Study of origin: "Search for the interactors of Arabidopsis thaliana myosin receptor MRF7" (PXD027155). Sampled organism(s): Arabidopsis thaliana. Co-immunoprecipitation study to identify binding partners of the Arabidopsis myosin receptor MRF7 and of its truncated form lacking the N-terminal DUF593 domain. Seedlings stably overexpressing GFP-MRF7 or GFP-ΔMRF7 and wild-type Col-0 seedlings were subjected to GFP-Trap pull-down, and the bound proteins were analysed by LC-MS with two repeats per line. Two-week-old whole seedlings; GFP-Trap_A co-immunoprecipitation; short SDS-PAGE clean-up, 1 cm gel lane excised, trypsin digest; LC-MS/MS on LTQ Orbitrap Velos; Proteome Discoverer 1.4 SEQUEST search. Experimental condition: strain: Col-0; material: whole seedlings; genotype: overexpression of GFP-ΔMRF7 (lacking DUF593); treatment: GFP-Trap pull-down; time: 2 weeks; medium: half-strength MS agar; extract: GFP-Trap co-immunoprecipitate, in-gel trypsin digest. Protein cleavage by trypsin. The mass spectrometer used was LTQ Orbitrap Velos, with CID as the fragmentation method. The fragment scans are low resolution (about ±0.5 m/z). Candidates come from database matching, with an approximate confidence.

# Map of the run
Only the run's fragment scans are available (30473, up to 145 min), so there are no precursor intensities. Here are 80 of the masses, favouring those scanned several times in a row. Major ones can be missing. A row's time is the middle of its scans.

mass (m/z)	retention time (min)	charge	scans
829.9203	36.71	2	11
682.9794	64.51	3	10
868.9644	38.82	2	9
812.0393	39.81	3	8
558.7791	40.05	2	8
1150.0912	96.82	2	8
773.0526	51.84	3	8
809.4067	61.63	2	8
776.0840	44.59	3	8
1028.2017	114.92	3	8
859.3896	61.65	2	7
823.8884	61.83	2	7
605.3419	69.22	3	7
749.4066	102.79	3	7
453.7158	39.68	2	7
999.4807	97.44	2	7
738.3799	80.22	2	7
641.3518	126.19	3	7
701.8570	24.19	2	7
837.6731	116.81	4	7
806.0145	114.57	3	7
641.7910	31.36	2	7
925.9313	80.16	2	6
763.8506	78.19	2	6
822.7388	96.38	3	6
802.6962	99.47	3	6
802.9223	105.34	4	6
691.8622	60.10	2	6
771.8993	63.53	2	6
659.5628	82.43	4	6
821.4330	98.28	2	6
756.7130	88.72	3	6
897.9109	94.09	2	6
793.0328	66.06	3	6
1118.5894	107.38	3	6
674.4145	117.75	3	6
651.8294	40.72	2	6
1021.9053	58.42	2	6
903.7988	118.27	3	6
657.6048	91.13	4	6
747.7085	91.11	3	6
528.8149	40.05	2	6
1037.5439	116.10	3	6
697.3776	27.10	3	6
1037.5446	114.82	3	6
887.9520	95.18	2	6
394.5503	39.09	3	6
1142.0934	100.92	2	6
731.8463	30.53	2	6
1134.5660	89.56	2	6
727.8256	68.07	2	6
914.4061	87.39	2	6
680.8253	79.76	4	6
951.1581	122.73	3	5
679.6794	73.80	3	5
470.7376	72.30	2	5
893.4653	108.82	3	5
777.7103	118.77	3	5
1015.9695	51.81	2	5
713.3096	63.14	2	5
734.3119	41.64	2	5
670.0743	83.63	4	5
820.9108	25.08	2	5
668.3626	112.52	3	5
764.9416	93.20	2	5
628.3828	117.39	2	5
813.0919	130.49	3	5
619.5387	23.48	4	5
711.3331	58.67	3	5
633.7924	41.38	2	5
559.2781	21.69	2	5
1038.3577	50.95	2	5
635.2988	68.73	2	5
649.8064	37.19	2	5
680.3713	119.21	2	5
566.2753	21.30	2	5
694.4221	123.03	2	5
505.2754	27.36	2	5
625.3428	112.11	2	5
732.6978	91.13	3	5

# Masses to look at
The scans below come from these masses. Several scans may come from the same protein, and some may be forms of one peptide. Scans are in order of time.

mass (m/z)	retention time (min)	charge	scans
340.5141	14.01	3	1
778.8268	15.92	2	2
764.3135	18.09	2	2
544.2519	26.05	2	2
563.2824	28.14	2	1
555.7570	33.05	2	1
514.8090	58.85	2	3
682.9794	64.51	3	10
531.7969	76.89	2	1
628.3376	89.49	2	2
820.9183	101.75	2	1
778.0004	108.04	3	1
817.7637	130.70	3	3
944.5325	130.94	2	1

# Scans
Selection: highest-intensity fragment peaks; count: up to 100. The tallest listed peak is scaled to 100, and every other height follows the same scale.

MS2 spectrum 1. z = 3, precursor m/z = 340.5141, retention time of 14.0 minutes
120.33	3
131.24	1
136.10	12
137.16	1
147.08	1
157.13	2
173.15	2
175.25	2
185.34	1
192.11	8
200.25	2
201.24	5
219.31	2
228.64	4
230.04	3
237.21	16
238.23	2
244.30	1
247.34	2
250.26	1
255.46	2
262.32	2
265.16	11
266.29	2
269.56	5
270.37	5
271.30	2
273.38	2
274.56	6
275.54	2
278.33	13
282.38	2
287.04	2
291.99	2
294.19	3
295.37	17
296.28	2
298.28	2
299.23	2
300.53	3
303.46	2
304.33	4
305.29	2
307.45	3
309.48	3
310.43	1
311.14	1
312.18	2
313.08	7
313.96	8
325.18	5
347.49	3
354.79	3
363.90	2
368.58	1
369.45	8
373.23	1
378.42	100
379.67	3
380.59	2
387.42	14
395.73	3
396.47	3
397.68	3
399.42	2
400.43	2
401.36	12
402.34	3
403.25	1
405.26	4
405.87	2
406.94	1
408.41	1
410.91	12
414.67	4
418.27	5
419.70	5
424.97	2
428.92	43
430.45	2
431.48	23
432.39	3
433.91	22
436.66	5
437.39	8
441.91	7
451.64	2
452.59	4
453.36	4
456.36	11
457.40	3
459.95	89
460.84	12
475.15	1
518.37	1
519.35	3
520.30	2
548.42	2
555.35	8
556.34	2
Peptide candidates:
#1 YTSLVGHSR	98%
Annotated peaks:
  136.10 immonium Y
  237.21 a2
  265.16 b2
  278.33 y5++
  378.42 y7++
  428.92 y8++
  456.36 y4
  457.40 y4 M+1
  555.35 y5
  556.34 y5 M+1

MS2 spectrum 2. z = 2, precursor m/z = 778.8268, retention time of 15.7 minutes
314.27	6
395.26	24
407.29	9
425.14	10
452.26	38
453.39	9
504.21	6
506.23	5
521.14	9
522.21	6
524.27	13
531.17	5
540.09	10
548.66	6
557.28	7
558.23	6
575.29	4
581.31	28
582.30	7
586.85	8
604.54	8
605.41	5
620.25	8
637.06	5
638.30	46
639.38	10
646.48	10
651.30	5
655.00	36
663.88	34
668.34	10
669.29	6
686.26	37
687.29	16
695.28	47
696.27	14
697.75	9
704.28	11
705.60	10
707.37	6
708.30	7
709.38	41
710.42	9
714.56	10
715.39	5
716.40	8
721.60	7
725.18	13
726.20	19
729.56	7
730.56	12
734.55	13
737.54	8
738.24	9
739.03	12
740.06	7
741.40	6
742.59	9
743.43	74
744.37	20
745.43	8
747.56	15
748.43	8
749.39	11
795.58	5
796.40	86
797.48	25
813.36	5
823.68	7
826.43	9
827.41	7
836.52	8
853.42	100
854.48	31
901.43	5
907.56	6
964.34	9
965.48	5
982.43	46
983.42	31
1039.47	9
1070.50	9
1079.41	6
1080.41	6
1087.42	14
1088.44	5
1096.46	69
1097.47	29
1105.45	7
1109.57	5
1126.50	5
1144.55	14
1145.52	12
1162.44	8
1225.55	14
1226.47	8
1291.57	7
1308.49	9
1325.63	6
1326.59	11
Peptide candidates: no peptide assigned

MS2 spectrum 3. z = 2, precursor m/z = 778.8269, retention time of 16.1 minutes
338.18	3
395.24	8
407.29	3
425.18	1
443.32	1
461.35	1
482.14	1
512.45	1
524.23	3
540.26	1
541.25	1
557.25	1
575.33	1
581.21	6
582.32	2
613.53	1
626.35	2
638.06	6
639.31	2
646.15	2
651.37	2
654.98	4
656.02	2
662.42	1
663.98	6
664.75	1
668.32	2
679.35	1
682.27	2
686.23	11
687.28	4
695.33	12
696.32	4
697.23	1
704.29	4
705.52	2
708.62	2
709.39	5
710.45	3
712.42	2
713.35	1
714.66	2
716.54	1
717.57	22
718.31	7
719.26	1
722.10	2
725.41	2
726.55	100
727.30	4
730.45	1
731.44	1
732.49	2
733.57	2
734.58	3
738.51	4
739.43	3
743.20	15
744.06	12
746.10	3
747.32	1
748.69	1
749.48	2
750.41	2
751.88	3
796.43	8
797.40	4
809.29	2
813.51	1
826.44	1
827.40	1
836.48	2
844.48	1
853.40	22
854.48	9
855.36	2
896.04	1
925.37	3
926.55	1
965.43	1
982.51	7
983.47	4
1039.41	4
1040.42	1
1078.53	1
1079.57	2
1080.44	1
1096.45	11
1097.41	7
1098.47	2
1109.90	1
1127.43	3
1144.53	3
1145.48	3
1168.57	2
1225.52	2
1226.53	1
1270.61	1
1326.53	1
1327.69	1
Peptide candidates:
#1 ETTENESANE[+57.0215]GYR	70%
Annotated peaks:
  338.18 y2
  395.24 y3
  581.21 y4
  582.32 y4 M+1
  663.98 y11++
  686.23 b6-H2O
  695.33 y5
  696.32 y5 M+1
  704.29 b6
  853.40 y7
  854.48 y7 M+1
  982.51 y8
  983.47 y8 M+1
  1096.45 y9
  1097.41 y9 M+1
  1144.53 b10-H2O
  1145.48 b10-NH3
  1225.52 y10
  1226.53 y10 M+1

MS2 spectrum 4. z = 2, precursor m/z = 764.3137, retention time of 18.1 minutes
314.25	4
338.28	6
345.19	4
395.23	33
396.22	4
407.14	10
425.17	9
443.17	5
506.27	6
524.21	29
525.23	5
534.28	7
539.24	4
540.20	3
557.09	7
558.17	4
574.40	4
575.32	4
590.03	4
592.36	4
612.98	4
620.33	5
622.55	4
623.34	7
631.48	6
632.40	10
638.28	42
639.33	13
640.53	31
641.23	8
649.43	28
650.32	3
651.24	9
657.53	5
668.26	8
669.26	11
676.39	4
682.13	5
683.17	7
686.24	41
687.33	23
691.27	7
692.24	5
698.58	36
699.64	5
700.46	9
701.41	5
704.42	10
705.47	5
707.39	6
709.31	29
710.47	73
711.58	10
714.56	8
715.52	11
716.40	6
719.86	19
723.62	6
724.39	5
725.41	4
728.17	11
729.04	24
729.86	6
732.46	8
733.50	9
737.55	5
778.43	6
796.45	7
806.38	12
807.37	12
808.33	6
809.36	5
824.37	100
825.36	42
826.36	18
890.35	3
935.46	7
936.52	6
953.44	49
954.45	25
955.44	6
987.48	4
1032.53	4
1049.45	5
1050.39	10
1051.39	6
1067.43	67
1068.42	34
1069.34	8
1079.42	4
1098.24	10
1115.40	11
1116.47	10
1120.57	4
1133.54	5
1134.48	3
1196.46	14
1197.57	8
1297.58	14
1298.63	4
Peptide candidates:
#1 ETTENES[+27.9949]ANEGYR	90%
Annotated peaks:
  338.28 y2
  395.23 y3
  396.22 y3 M+1
  443.17 b4-H2O
  506.27 y4-H2O
  524.21 y4
  525.23 y4 M+1
  575.32 b5
  620.33 y5-H2O
  638.28 y5
  639.33 y5 M+1
  649.43 y11++
  686.24 b6-H2O
  687.33 b6-H2O M+1
  691.27 y6-H2O
  709.31 y6
  806.38 y7-H2O
  807.37 y7-NH3
  808.33 y7-NH3 M+1
  824.37 y7
  825.36 y7 M+1
  890.35 b8
  935.46 y8-H2O
  953.44 y8
  954.45 y8 M+1
  1049.45 y9-H2O
  1050.39 y9-NH3
  1051.39 y9-NH3 M+1
  1067.43 y9
  1068.42 y9 M+1
  1115.40 b10-H2O
  1116.47 b10-H2O M+1
  1133.54 b10
  1134.48 b10 M+1
  1196.46 y10
  1197.57 y10 M+1
  1297.58 y11
  1298.63 y11 M+1

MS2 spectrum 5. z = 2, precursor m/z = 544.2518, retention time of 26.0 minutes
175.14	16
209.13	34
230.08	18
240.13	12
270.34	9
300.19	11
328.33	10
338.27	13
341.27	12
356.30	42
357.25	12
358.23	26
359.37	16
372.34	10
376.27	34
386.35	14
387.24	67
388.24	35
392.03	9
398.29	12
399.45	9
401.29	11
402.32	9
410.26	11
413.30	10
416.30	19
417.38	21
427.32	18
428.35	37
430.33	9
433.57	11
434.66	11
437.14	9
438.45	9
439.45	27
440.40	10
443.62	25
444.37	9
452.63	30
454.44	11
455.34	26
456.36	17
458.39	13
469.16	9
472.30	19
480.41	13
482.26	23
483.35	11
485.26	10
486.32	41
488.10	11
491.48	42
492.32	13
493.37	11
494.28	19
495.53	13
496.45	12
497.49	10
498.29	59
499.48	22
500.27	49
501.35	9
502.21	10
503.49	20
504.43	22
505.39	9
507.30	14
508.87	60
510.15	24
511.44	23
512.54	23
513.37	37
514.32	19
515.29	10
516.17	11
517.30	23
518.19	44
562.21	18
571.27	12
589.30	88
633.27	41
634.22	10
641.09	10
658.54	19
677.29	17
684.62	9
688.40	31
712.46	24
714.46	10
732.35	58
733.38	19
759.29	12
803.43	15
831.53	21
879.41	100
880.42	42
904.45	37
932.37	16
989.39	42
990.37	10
Peptide candidates:
#1 AHFVAADYGH	99%
Annotated peaks:
  209.13 b2
  328.33 a3
  338.27 b3-H2O
  356.30 b3
  357.25 b3 M+1
  358.23 y3-H2O
  376.27 y3
  427.32 a4
  455.34 b4
  508.87 y9++
  562.21 y5
  633.27 y6
  634.22 y6 M+1
  712.46 b7
  732.35 y7
  733.38 y7 M+1
  879.41 y8
  880.42 y8 M+1

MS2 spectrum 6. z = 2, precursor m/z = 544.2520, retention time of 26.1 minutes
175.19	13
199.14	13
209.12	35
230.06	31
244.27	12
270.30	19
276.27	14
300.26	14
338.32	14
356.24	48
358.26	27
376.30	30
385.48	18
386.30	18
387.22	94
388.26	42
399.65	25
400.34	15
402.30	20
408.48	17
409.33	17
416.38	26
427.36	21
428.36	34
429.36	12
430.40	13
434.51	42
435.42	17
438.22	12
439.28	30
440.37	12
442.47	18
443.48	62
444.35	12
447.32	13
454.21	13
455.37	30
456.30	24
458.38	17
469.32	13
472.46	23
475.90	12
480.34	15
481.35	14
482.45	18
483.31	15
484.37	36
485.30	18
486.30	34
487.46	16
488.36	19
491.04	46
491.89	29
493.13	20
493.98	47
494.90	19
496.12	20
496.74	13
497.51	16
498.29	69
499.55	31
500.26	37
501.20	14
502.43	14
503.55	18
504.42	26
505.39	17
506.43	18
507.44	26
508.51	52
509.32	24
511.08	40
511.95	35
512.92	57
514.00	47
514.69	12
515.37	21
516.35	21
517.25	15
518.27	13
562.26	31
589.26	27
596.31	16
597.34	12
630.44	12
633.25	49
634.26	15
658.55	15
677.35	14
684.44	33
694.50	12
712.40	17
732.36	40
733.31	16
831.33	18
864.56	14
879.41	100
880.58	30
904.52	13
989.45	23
Same precursor as scan 5 and at about the same time. Recurring here: that scan's b3, b4, b7, y3, y5, y6, y7 and y8.
Peptide candidates:
#1 AHFVAADYGH	99%
Annotated peaks:
  209.12 b2
  356.24 b3
  376.30 y3
  455.37 b4
  562.26 y5
  633.25 y6
  634.26 y6 M+1
  712.40 b7
  732.36 y7
  733.31 y7 M+1
  879.41 y8
  880.58 y8 M+1

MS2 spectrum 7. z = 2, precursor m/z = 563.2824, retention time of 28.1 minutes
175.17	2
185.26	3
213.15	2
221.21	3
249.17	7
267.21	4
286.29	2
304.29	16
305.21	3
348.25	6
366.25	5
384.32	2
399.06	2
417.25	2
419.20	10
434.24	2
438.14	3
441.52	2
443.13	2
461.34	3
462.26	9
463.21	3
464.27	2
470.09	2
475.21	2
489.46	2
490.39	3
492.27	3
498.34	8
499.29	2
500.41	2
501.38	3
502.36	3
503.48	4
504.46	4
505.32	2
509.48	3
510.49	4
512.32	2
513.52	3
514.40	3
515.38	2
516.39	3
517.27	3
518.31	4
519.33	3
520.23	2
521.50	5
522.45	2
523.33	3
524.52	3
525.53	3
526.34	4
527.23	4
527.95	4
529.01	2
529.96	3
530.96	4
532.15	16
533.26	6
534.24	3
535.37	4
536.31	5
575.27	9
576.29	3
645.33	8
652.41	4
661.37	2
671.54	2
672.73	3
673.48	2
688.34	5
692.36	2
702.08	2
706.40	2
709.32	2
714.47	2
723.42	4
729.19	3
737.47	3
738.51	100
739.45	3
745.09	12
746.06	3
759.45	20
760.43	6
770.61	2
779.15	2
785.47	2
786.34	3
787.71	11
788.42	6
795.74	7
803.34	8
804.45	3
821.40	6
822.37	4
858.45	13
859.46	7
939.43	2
Peptide candidates:
#1 EHVNLIDER at M+1	90%
Annotated peaks:
  175.17 y1
  249.17 b2-H2O
  304.29 y2
  348.25 b3-H2O
  366.25 b3
  419.20 y3
  462.26 b4-H2O
  532.15 y4
  533.26 y4 M+1
  575.27 b5-H2O
  645.33 y5
  688.34 b6-H2O
  706.40 b6
  759.45 y6
  760.43 y6 M+1
  803.34 b7-H2O
  821.40 b7
  858.45 y7
  859.46 y7 M+1

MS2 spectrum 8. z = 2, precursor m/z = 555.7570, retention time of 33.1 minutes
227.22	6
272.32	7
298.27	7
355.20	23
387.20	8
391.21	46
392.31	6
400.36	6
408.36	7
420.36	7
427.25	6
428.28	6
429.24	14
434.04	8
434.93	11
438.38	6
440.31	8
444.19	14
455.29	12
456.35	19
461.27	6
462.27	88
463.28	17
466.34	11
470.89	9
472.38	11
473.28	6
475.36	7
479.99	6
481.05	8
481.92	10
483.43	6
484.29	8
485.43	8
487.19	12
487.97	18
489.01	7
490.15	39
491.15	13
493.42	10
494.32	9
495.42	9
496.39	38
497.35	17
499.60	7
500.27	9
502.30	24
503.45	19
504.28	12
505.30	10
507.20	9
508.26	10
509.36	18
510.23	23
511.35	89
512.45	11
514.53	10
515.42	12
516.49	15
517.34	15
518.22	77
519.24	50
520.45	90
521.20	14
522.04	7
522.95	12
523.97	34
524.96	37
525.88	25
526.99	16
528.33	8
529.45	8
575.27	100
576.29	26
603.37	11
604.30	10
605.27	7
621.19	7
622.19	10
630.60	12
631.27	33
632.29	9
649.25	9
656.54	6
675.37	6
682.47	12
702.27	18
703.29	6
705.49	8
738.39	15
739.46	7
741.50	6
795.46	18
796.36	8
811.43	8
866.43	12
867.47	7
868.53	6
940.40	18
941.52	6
Peptide candidates:
#1 EDAGYLATDR	99%
Annotated peaks:
  227.22 b2-H2O
  298.27 b3-H2O
  355.20 b4-H2O
  391.21 y3
  392.31 y3 M+1
  444.19 y4-H2O
  462.27 y4
  463.28 y4 M+1
  518.22 b5-H2O
  575.27 y5
  576.29 y5 M+1
  631.27 b6-H2O
  632.29 b6-H2O M+1
  649.25 b6
  702.27 b7-H2O
  703.29 b7-H2O M+1
  738.39 y6
  739.46 y6 M+1
  795.46 y7
  796.36 y7 M+1
  866.43 y8
  867.47 y8 M+1

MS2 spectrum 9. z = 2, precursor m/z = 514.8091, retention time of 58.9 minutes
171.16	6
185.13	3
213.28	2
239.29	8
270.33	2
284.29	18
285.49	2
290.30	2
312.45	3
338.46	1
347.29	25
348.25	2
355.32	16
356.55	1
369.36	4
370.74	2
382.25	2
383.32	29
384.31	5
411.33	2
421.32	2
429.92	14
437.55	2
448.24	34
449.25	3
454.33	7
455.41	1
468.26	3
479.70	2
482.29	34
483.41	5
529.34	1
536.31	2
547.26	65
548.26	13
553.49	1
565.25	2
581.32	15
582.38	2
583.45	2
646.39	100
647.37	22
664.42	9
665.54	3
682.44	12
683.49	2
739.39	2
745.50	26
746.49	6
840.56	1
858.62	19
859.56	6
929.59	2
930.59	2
Peptide candidates:
#1 VALVVVTGDR	99%
Annotated peaks:
  171.16 b2
  284.29 b3
  347.29 y3
  355.32 a4
  383.32 b4
  384.31 b4 M+1
  429.92 y8++
  448.24 y4
  449.25 y4 M+1
  454.33 a5
  482.29 b5
  483.41 b5 M+1
  547.26 y5
  548.26 y5 M+1
  581.32 b6
  582.38 b6 M+1
  646.39 y6
  647.37 y6 M+1
  664.42 b7-H2O
  665.54 b7-H2O M+1
  682.44 b7
  683.49 b7 M+1
  745.50 y7
  746.49 y7 M+1
  858.62 y8
  859.56 y8 M+1
  929.59 y9
  930.59 y9 M+1

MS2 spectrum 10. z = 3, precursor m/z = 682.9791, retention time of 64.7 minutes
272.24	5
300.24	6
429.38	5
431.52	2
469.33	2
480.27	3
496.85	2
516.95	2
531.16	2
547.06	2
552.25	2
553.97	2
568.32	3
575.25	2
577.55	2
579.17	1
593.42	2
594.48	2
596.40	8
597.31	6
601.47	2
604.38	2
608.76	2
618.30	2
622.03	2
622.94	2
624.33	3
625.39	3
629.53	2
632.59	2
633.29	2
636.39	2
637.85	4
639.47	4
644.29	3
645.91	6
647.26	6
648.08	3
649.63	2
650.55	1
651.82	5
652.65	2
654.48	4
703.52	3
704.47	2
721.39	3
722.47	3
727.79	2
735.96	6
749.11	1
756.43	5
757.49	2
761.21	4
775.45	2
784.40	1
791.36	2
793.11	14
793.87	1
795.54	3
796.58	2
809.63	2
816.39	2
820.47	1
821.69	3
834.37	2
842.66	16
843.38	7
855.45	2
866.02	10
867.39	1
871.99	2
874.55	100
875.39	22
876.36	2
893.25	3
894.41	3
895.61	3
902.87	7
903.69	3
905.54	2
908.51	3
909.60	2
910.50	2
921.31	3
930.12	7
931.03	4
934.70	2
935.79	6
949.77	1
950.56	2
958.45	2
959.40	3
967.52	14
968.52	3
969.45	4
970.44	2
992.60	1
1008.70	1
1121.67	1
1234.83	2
Peptide candidates:
#1 LE[+57.0215]YNYNSHNVYIM[+15.9949]ADK	85%
#2 [+57.0215]-LEYNYNSHNVYIM[+15.9949]ADK	5%
Too few site-determining ions to place the modification firmly.
Annotated peaks, assuming the first:
  272.24 a2
  300.24 b2
  480.27 y4
  553.97 y9++
  654.48 y11++
  735.96 y12++
  756.43 y6
  757.49 y6 M+1
  793.11 y13++
  855.45 y7
  874.55 y14++
  967.52 y15++
  969.45 y8
  970.44 y8 M+1

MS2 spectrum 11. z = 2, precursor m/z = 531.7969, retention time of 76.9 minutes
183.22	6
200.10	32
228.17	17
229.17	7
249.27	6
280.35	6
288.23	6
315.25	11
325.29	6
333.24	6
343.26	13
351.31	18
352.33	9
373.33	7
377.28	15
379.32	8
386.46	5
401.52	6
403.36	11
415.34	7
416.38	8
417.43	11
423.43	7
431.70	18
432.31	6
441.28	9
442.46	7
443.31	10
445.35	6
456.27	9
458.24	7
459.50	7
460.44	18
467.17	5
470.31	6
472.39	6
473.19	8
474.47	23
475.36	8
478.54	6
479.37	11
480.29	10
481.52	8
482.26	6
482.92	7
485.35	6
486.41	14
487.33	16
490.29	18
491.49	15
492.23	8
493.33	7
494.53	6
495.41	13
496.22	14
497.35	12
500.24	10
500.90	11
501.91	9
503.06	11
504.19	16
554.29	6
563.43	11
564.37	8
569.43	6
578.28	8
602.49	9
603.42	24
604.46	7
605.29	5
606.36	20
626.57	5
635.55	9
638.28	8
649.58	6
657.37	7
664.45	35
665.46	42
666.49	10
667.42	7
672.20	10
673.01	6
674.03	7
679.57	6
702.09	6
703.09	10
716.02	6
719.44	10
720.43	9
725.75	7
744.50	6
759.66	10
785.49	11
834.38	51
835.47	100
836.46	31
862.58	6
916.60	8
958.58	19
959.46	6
Peptide candidates:
#1 NIDM[+15.9949]ISLIK	99%
Annotated peaks:
  200.10 a2
  228.17 b2
  315.25 a3
  325.29 b3-H2O
  343.26 b3
  373.33 y3
  460.44 y4
  473.19 b4-NH3
  490.29 b4
  603.42 b5
  604.46 b5 M+1
  785.49 b7-H2O
  835.47 y7
  836.46 y7 M+1
  916.60 b8

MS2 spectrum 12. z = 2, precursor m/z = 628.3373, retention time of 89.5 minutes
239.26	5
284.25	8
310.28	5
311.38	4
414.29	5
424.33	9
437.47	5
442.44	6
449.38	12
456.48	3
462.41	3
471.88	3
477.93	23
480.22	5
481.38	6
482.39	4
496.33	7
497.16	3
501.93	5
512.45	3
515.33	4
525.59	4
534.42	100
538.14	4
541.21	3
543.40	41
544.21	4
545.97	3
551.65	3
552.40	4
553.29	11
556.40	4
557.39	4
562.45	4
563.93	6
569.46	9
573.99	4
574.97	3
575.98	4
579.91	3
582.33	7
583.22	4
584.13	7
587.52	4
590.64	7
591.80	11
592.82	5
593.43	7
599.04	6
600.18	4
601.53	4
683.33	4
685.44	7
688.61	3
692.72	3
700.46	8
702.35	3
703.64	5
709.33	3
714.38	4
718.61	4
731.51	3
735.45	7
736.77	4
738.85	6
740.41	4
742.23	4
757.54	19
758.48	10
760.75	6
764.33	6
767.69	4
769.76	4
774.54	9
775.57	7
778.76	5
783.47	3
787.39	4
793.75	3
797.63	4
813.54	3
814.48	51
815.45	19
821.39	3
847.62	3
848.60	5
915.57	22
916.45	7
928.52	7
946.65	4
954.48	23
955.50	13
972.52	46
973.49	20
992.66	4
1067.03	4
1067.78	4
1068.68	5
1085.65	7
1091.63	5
Peptide candidates:
#1 GLLGTGGFGSVYK	99%
Annotated peaks:
  284.25 b3
  310.28 y2
  414.29 a5
  424.33 b5-H2O
  449.38 y9-H2O++
  477.93 y10-H2O++
  481.38 b6-H2O
  496.33 y4
  534.42 y11-H2O++
  543.40 y11++
  553.29 y5
  556.40 b7
  685.44 b8-H2O
  700.46 y6
  740.41 y7-NH3
  757.54 y7
  758.48 y7 M+1
  814.48 y8
  815.45 y8 M+1
  915.57 y9
  916.45 y9 M+1
  928.52 b11-H2O
  946.65 b11
  954.48 y10-H2O
  972.52 y10
  973.49 y10 M+1
  1085.65 y11
  1091.63 b12-H2O

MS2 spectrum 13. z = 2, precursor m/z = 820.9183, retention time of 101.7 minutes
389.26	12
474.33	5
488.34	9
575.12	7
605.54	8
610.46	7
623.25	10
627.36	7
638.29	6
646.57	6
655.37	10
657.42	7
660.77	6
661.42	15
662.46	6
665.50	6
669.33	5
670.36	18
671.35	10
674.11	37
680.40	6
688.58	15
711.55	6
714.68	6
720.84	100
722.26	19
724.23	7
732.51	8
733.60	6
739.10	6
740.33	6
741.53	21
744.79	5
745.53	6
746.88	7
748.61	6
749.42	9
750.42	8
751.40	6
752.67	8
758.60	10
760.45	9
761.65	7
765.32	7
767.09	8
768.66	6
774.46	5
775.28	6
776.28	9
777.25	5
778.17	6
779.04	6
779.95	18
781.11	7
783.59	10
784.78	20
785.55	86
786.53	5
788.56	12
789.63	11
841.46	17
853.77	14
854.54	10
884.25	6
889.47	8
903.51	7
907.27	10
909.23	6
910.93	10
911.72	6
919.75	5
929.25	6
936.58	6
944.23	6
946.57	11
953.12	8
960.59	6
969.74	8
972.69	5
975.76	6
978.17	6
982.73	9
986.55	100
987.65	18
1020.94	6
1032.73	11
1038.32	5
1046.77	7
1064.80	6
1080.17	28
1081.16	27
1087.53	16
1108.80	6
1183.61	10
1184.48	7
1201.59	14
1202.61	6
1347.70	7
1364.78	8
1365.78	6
Peptide candidates:
#1 YLYNTPEVTLNWK	99%
Annotated peaks:
  627.36 a5
  638.29 b5-NH3
  655.37 b5
  661.42 y5
  662.46 y5 M+1
  674.11 y11-H2O++
  760.45 y6
  889.47 y7
  986.55 y8
  987.65 y8 M+1
  1087.53 y9
  1183.61 y10-H2O
  1201.59 y10
  1202.61 y10 M+1
  1347.70 y11-NH3
  1364.78 y11
  1365.78 y11 M+1

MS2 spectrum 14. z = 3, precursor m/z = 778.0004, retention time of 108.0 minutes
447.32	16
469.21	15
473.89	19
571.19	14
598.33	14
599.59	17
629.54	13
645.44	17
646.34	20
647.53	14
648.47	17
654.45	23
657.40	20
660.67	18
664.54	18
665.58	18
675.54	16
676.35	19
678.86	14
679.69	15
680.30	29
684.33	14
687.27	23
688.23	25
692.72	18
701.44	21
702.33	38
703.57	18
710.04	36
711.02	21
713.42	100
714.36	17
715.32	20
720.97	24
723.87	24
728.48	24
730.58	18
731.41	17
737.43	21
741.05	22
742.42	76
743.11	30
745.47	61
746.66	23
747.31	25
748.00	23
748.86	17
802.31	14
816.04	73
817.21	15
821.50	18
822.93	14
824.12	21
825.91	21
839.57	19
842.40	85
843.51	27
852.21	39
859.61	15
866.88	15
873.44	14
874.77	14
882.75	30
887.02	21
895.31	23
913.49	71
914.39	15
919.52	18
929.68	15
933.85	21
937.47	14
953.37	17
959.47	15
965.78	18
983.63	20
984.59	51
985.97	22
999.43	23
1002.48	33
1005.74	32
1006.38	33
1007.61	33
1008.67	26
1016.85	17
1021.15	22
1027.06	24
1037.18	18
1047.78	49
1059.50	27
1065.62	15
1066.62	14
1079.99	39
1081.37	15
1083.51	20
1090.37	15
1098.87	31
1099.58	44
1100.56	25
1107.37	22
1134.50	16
Peptide candidates:
#1 GEIC[+71.0371]DINGTC[+57.0215]VDAAEDEFFR	85%
Annotated peaks:
  598.33 y4
  684.33 b6-H2O
  702.33 b6
  713.42 y5
  714.36 y5 M+1
  730.58 y12++
  816.04 y14++
  842.40 y6
  843.51 y6 M+1
  873.44 b8
  913.49 y7
  914.39 y7 M+1
  984.59 y8
  1006.38 b18++
  1099.58 y9
  1100.56 y9 M+1
  1134.50 b10

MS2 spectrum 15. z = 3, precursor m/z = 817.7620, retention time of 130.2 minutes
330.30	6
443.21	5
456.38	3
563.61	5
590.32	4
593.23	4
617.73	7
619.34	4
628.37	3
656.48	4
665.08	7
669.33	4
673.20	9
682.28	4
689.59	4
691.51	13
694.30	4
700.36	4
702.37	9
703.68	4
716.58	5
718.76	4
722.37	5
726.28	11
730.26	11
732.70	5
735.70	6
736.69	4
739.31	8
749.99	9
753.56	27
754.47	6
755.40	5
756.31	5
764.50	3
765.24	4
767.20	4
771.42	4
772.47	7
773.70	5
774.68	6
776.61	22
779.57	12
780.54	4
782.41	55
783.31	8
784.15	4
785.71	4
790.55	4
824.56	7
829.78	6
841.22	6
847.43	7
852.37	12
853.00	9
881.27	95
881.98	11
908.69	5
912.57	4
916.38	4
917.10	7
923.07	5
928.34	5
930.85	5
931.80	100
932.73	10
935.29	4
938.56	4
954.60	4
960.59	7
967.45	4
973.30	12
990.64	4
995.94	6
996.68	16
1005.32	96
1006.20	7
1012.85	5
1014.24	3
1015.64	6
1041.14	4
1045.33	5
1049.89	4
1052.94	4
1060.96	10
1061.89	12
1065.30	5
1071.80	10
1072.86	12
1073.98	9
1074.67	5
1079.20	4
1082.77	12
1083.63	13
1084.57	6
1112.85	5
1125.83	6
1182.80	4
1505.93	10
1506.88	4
Peptide candidates:
#1 GE[+14.0157]ELFTGVVPILVELDGDVNGHK	60%
#2 GEE[+14.0157]LFTGVVPILVELDGDVNGHK	30%
Too few site-determining ions to place the modification firmly.
Annotated peaks, assuming the first:
  330.30 b3
  443.21 b4
  590.32 b5
  669.33 y6
  691.51 b6
  726.28 y7
  753.56 y14++
  847.43 b8
  852.37 y16++
  881.27 y17++
  931.80 y18++
  954.60 y9
  1005.32 y19++
  1061.89 y20++
  1083.63 y10
  1084.57 y10 M+1
  1182.80 y11
  1505.93 y14
  1506.88 y14 M+1

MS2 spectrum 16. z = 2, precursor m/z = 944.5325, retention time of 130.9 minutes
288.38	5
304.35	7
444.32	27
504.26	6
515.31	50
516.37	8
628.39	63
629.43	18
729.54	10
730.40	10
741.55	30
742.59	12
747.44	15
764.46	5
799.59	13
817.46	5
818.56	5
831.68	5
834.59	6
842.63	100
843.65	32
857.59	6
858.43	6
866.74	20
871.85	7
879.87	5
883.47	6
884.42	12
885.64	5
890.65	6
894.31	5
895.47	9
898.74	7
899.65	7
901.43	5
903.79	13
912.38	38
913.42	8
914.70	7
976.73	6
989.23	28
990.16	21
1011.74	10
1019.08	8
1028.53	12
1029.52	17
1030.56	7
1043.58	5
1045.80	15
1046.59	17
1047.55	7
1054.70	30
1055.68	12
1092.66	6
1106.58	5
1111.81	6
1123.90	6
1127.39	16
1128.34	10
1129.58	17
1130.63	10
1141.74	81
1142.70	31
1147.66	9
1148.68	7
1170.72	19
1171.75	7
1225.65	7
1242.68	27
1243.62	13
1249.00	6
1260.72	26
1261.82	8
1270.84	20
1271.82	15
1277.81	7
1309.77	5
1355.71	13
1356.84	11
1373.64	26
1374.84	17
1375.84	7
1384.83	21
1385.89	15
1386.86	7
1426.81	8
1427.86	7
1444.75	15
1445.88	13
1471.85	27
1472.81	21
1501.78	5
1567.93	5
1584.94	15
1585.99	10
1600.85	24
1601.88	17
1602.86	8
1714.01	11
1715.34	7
Peptide candidates:
#1 GVM[+15.9949]ISNESIVTLIAGVIR	99%
Annotated peaks:
  444.32 y4
  504.26 b5
  515.31 y5
  516.37 y5 M+1
  628.39 y6
  629.43 y6 M+1
  741.55 y7
  742.59 y7 M+1
  747.44 b7
  817.46 b8-NH3
  842.63 y8
  843.65 y8 M+1
  866.74 y16++
  1028.53 b10-H2O
  1029.52 b10-NH3
  1030.56 b10-NH3 M+1
  1046.59 b10
  1047.55 b10 M+1
  1054.70 y10
  1055.68 y10 M+1
  1129.58 b11-H2O
  1130.63 b11-H2O M+1
  1141.74 y11
  1142.70 y11 M+1
  1147.66 b11
  1148.68 b11 M+1
  1242.68 b12-H2O
  1260.72 b12
  1261.82 b12 M+1
  1270.84 y12
  1271.82 y12 M+1
  1355.71 b13-H2O
  1356.84 b13-H2O M+1
  1373.64 b13
  1384.83 y13
  1385.89 y13 M+1
  1426.81 b14-H2O
  1444.75 b14
  1445.88 b14 M+1
  1471.85 y14
  1472.81 y14 M+1
  1501.78 b15
  1567.93 y15-NH3
  1584.94 y15
  1585.99 y15 M+1
  1600.85 b16
  1601.88 b16 M+1
  1714.01 b17 or y16-H2O

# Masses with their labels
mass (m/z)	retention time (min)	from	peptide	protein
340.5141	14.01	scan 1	YTSLVGHSR	CLH1
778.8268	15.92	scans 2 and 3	ETTENESANE[+57.0215]GYR (uncertain)	psbA, if the peptide is right
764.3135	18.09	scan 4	ETTENES[+27.9949]ANEGYR	psbA
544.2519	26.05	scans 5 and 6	AHFVAADYGH	CLH1
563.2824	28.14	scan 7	EHVNLIDER at M+1	hypothetical protein (A0A5S9X0A3)
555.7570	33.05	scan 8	EDAGYLATDR	non-specific serine/threonine protein kinase (A0A7G2DXL8)
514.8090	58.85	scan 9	VALVVVTGDR	ATPC1
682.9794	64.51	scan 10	LE[+57.0215]YNYNSHNVYIM[+15.9949]ADK (site uncertain)	GFP
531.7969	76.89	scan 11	NIDM[+15.9949]ISLIK	MUK11.15
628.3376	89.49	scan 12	GLLGTGGFGSVYK	LECRK41
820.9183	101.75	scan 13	YLYNTPEVTLNWK	LECRK41
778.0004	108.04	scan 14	GEIC[+71.0371]DINGTC[+57.0215]VDAAEDEFFR	ATPC1
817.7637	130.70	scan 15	GE[+14.0157]ELFTGVVPILVELDGDVNGHK (site uncertain)	GFP
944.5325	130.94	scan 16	GVM[+15.9949]ISNESIVTLIAGVIR	LACS4

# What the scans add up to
- Scans 1, 5 and 6: 2 peptides of Chlorophyllase-1 (CLH1, O22527). These scans cover residues 131-139 and 234-243 of its 324 residues.
- Scans 9 and 14: 2 peptides of ATP synthase gamma chain 1, chloroplastic (ATPC1, Q01908). These scans cover residues 127-136 and 246-265 of its 373 residues.
- Scans 10 and 15: 2 peptides of Green fluorescent protein (GFP, P42212, Aequorea victoria). These scans cover residues 4-26 and 141-156 of its 238 residues.
- Scans 12 and 13: 2 peptides of L-type lectin-domain containing receptor kinase IV.1 (LECRK41, O80939). These scans cover residues 351-363 and 432-444 of its 675 residues.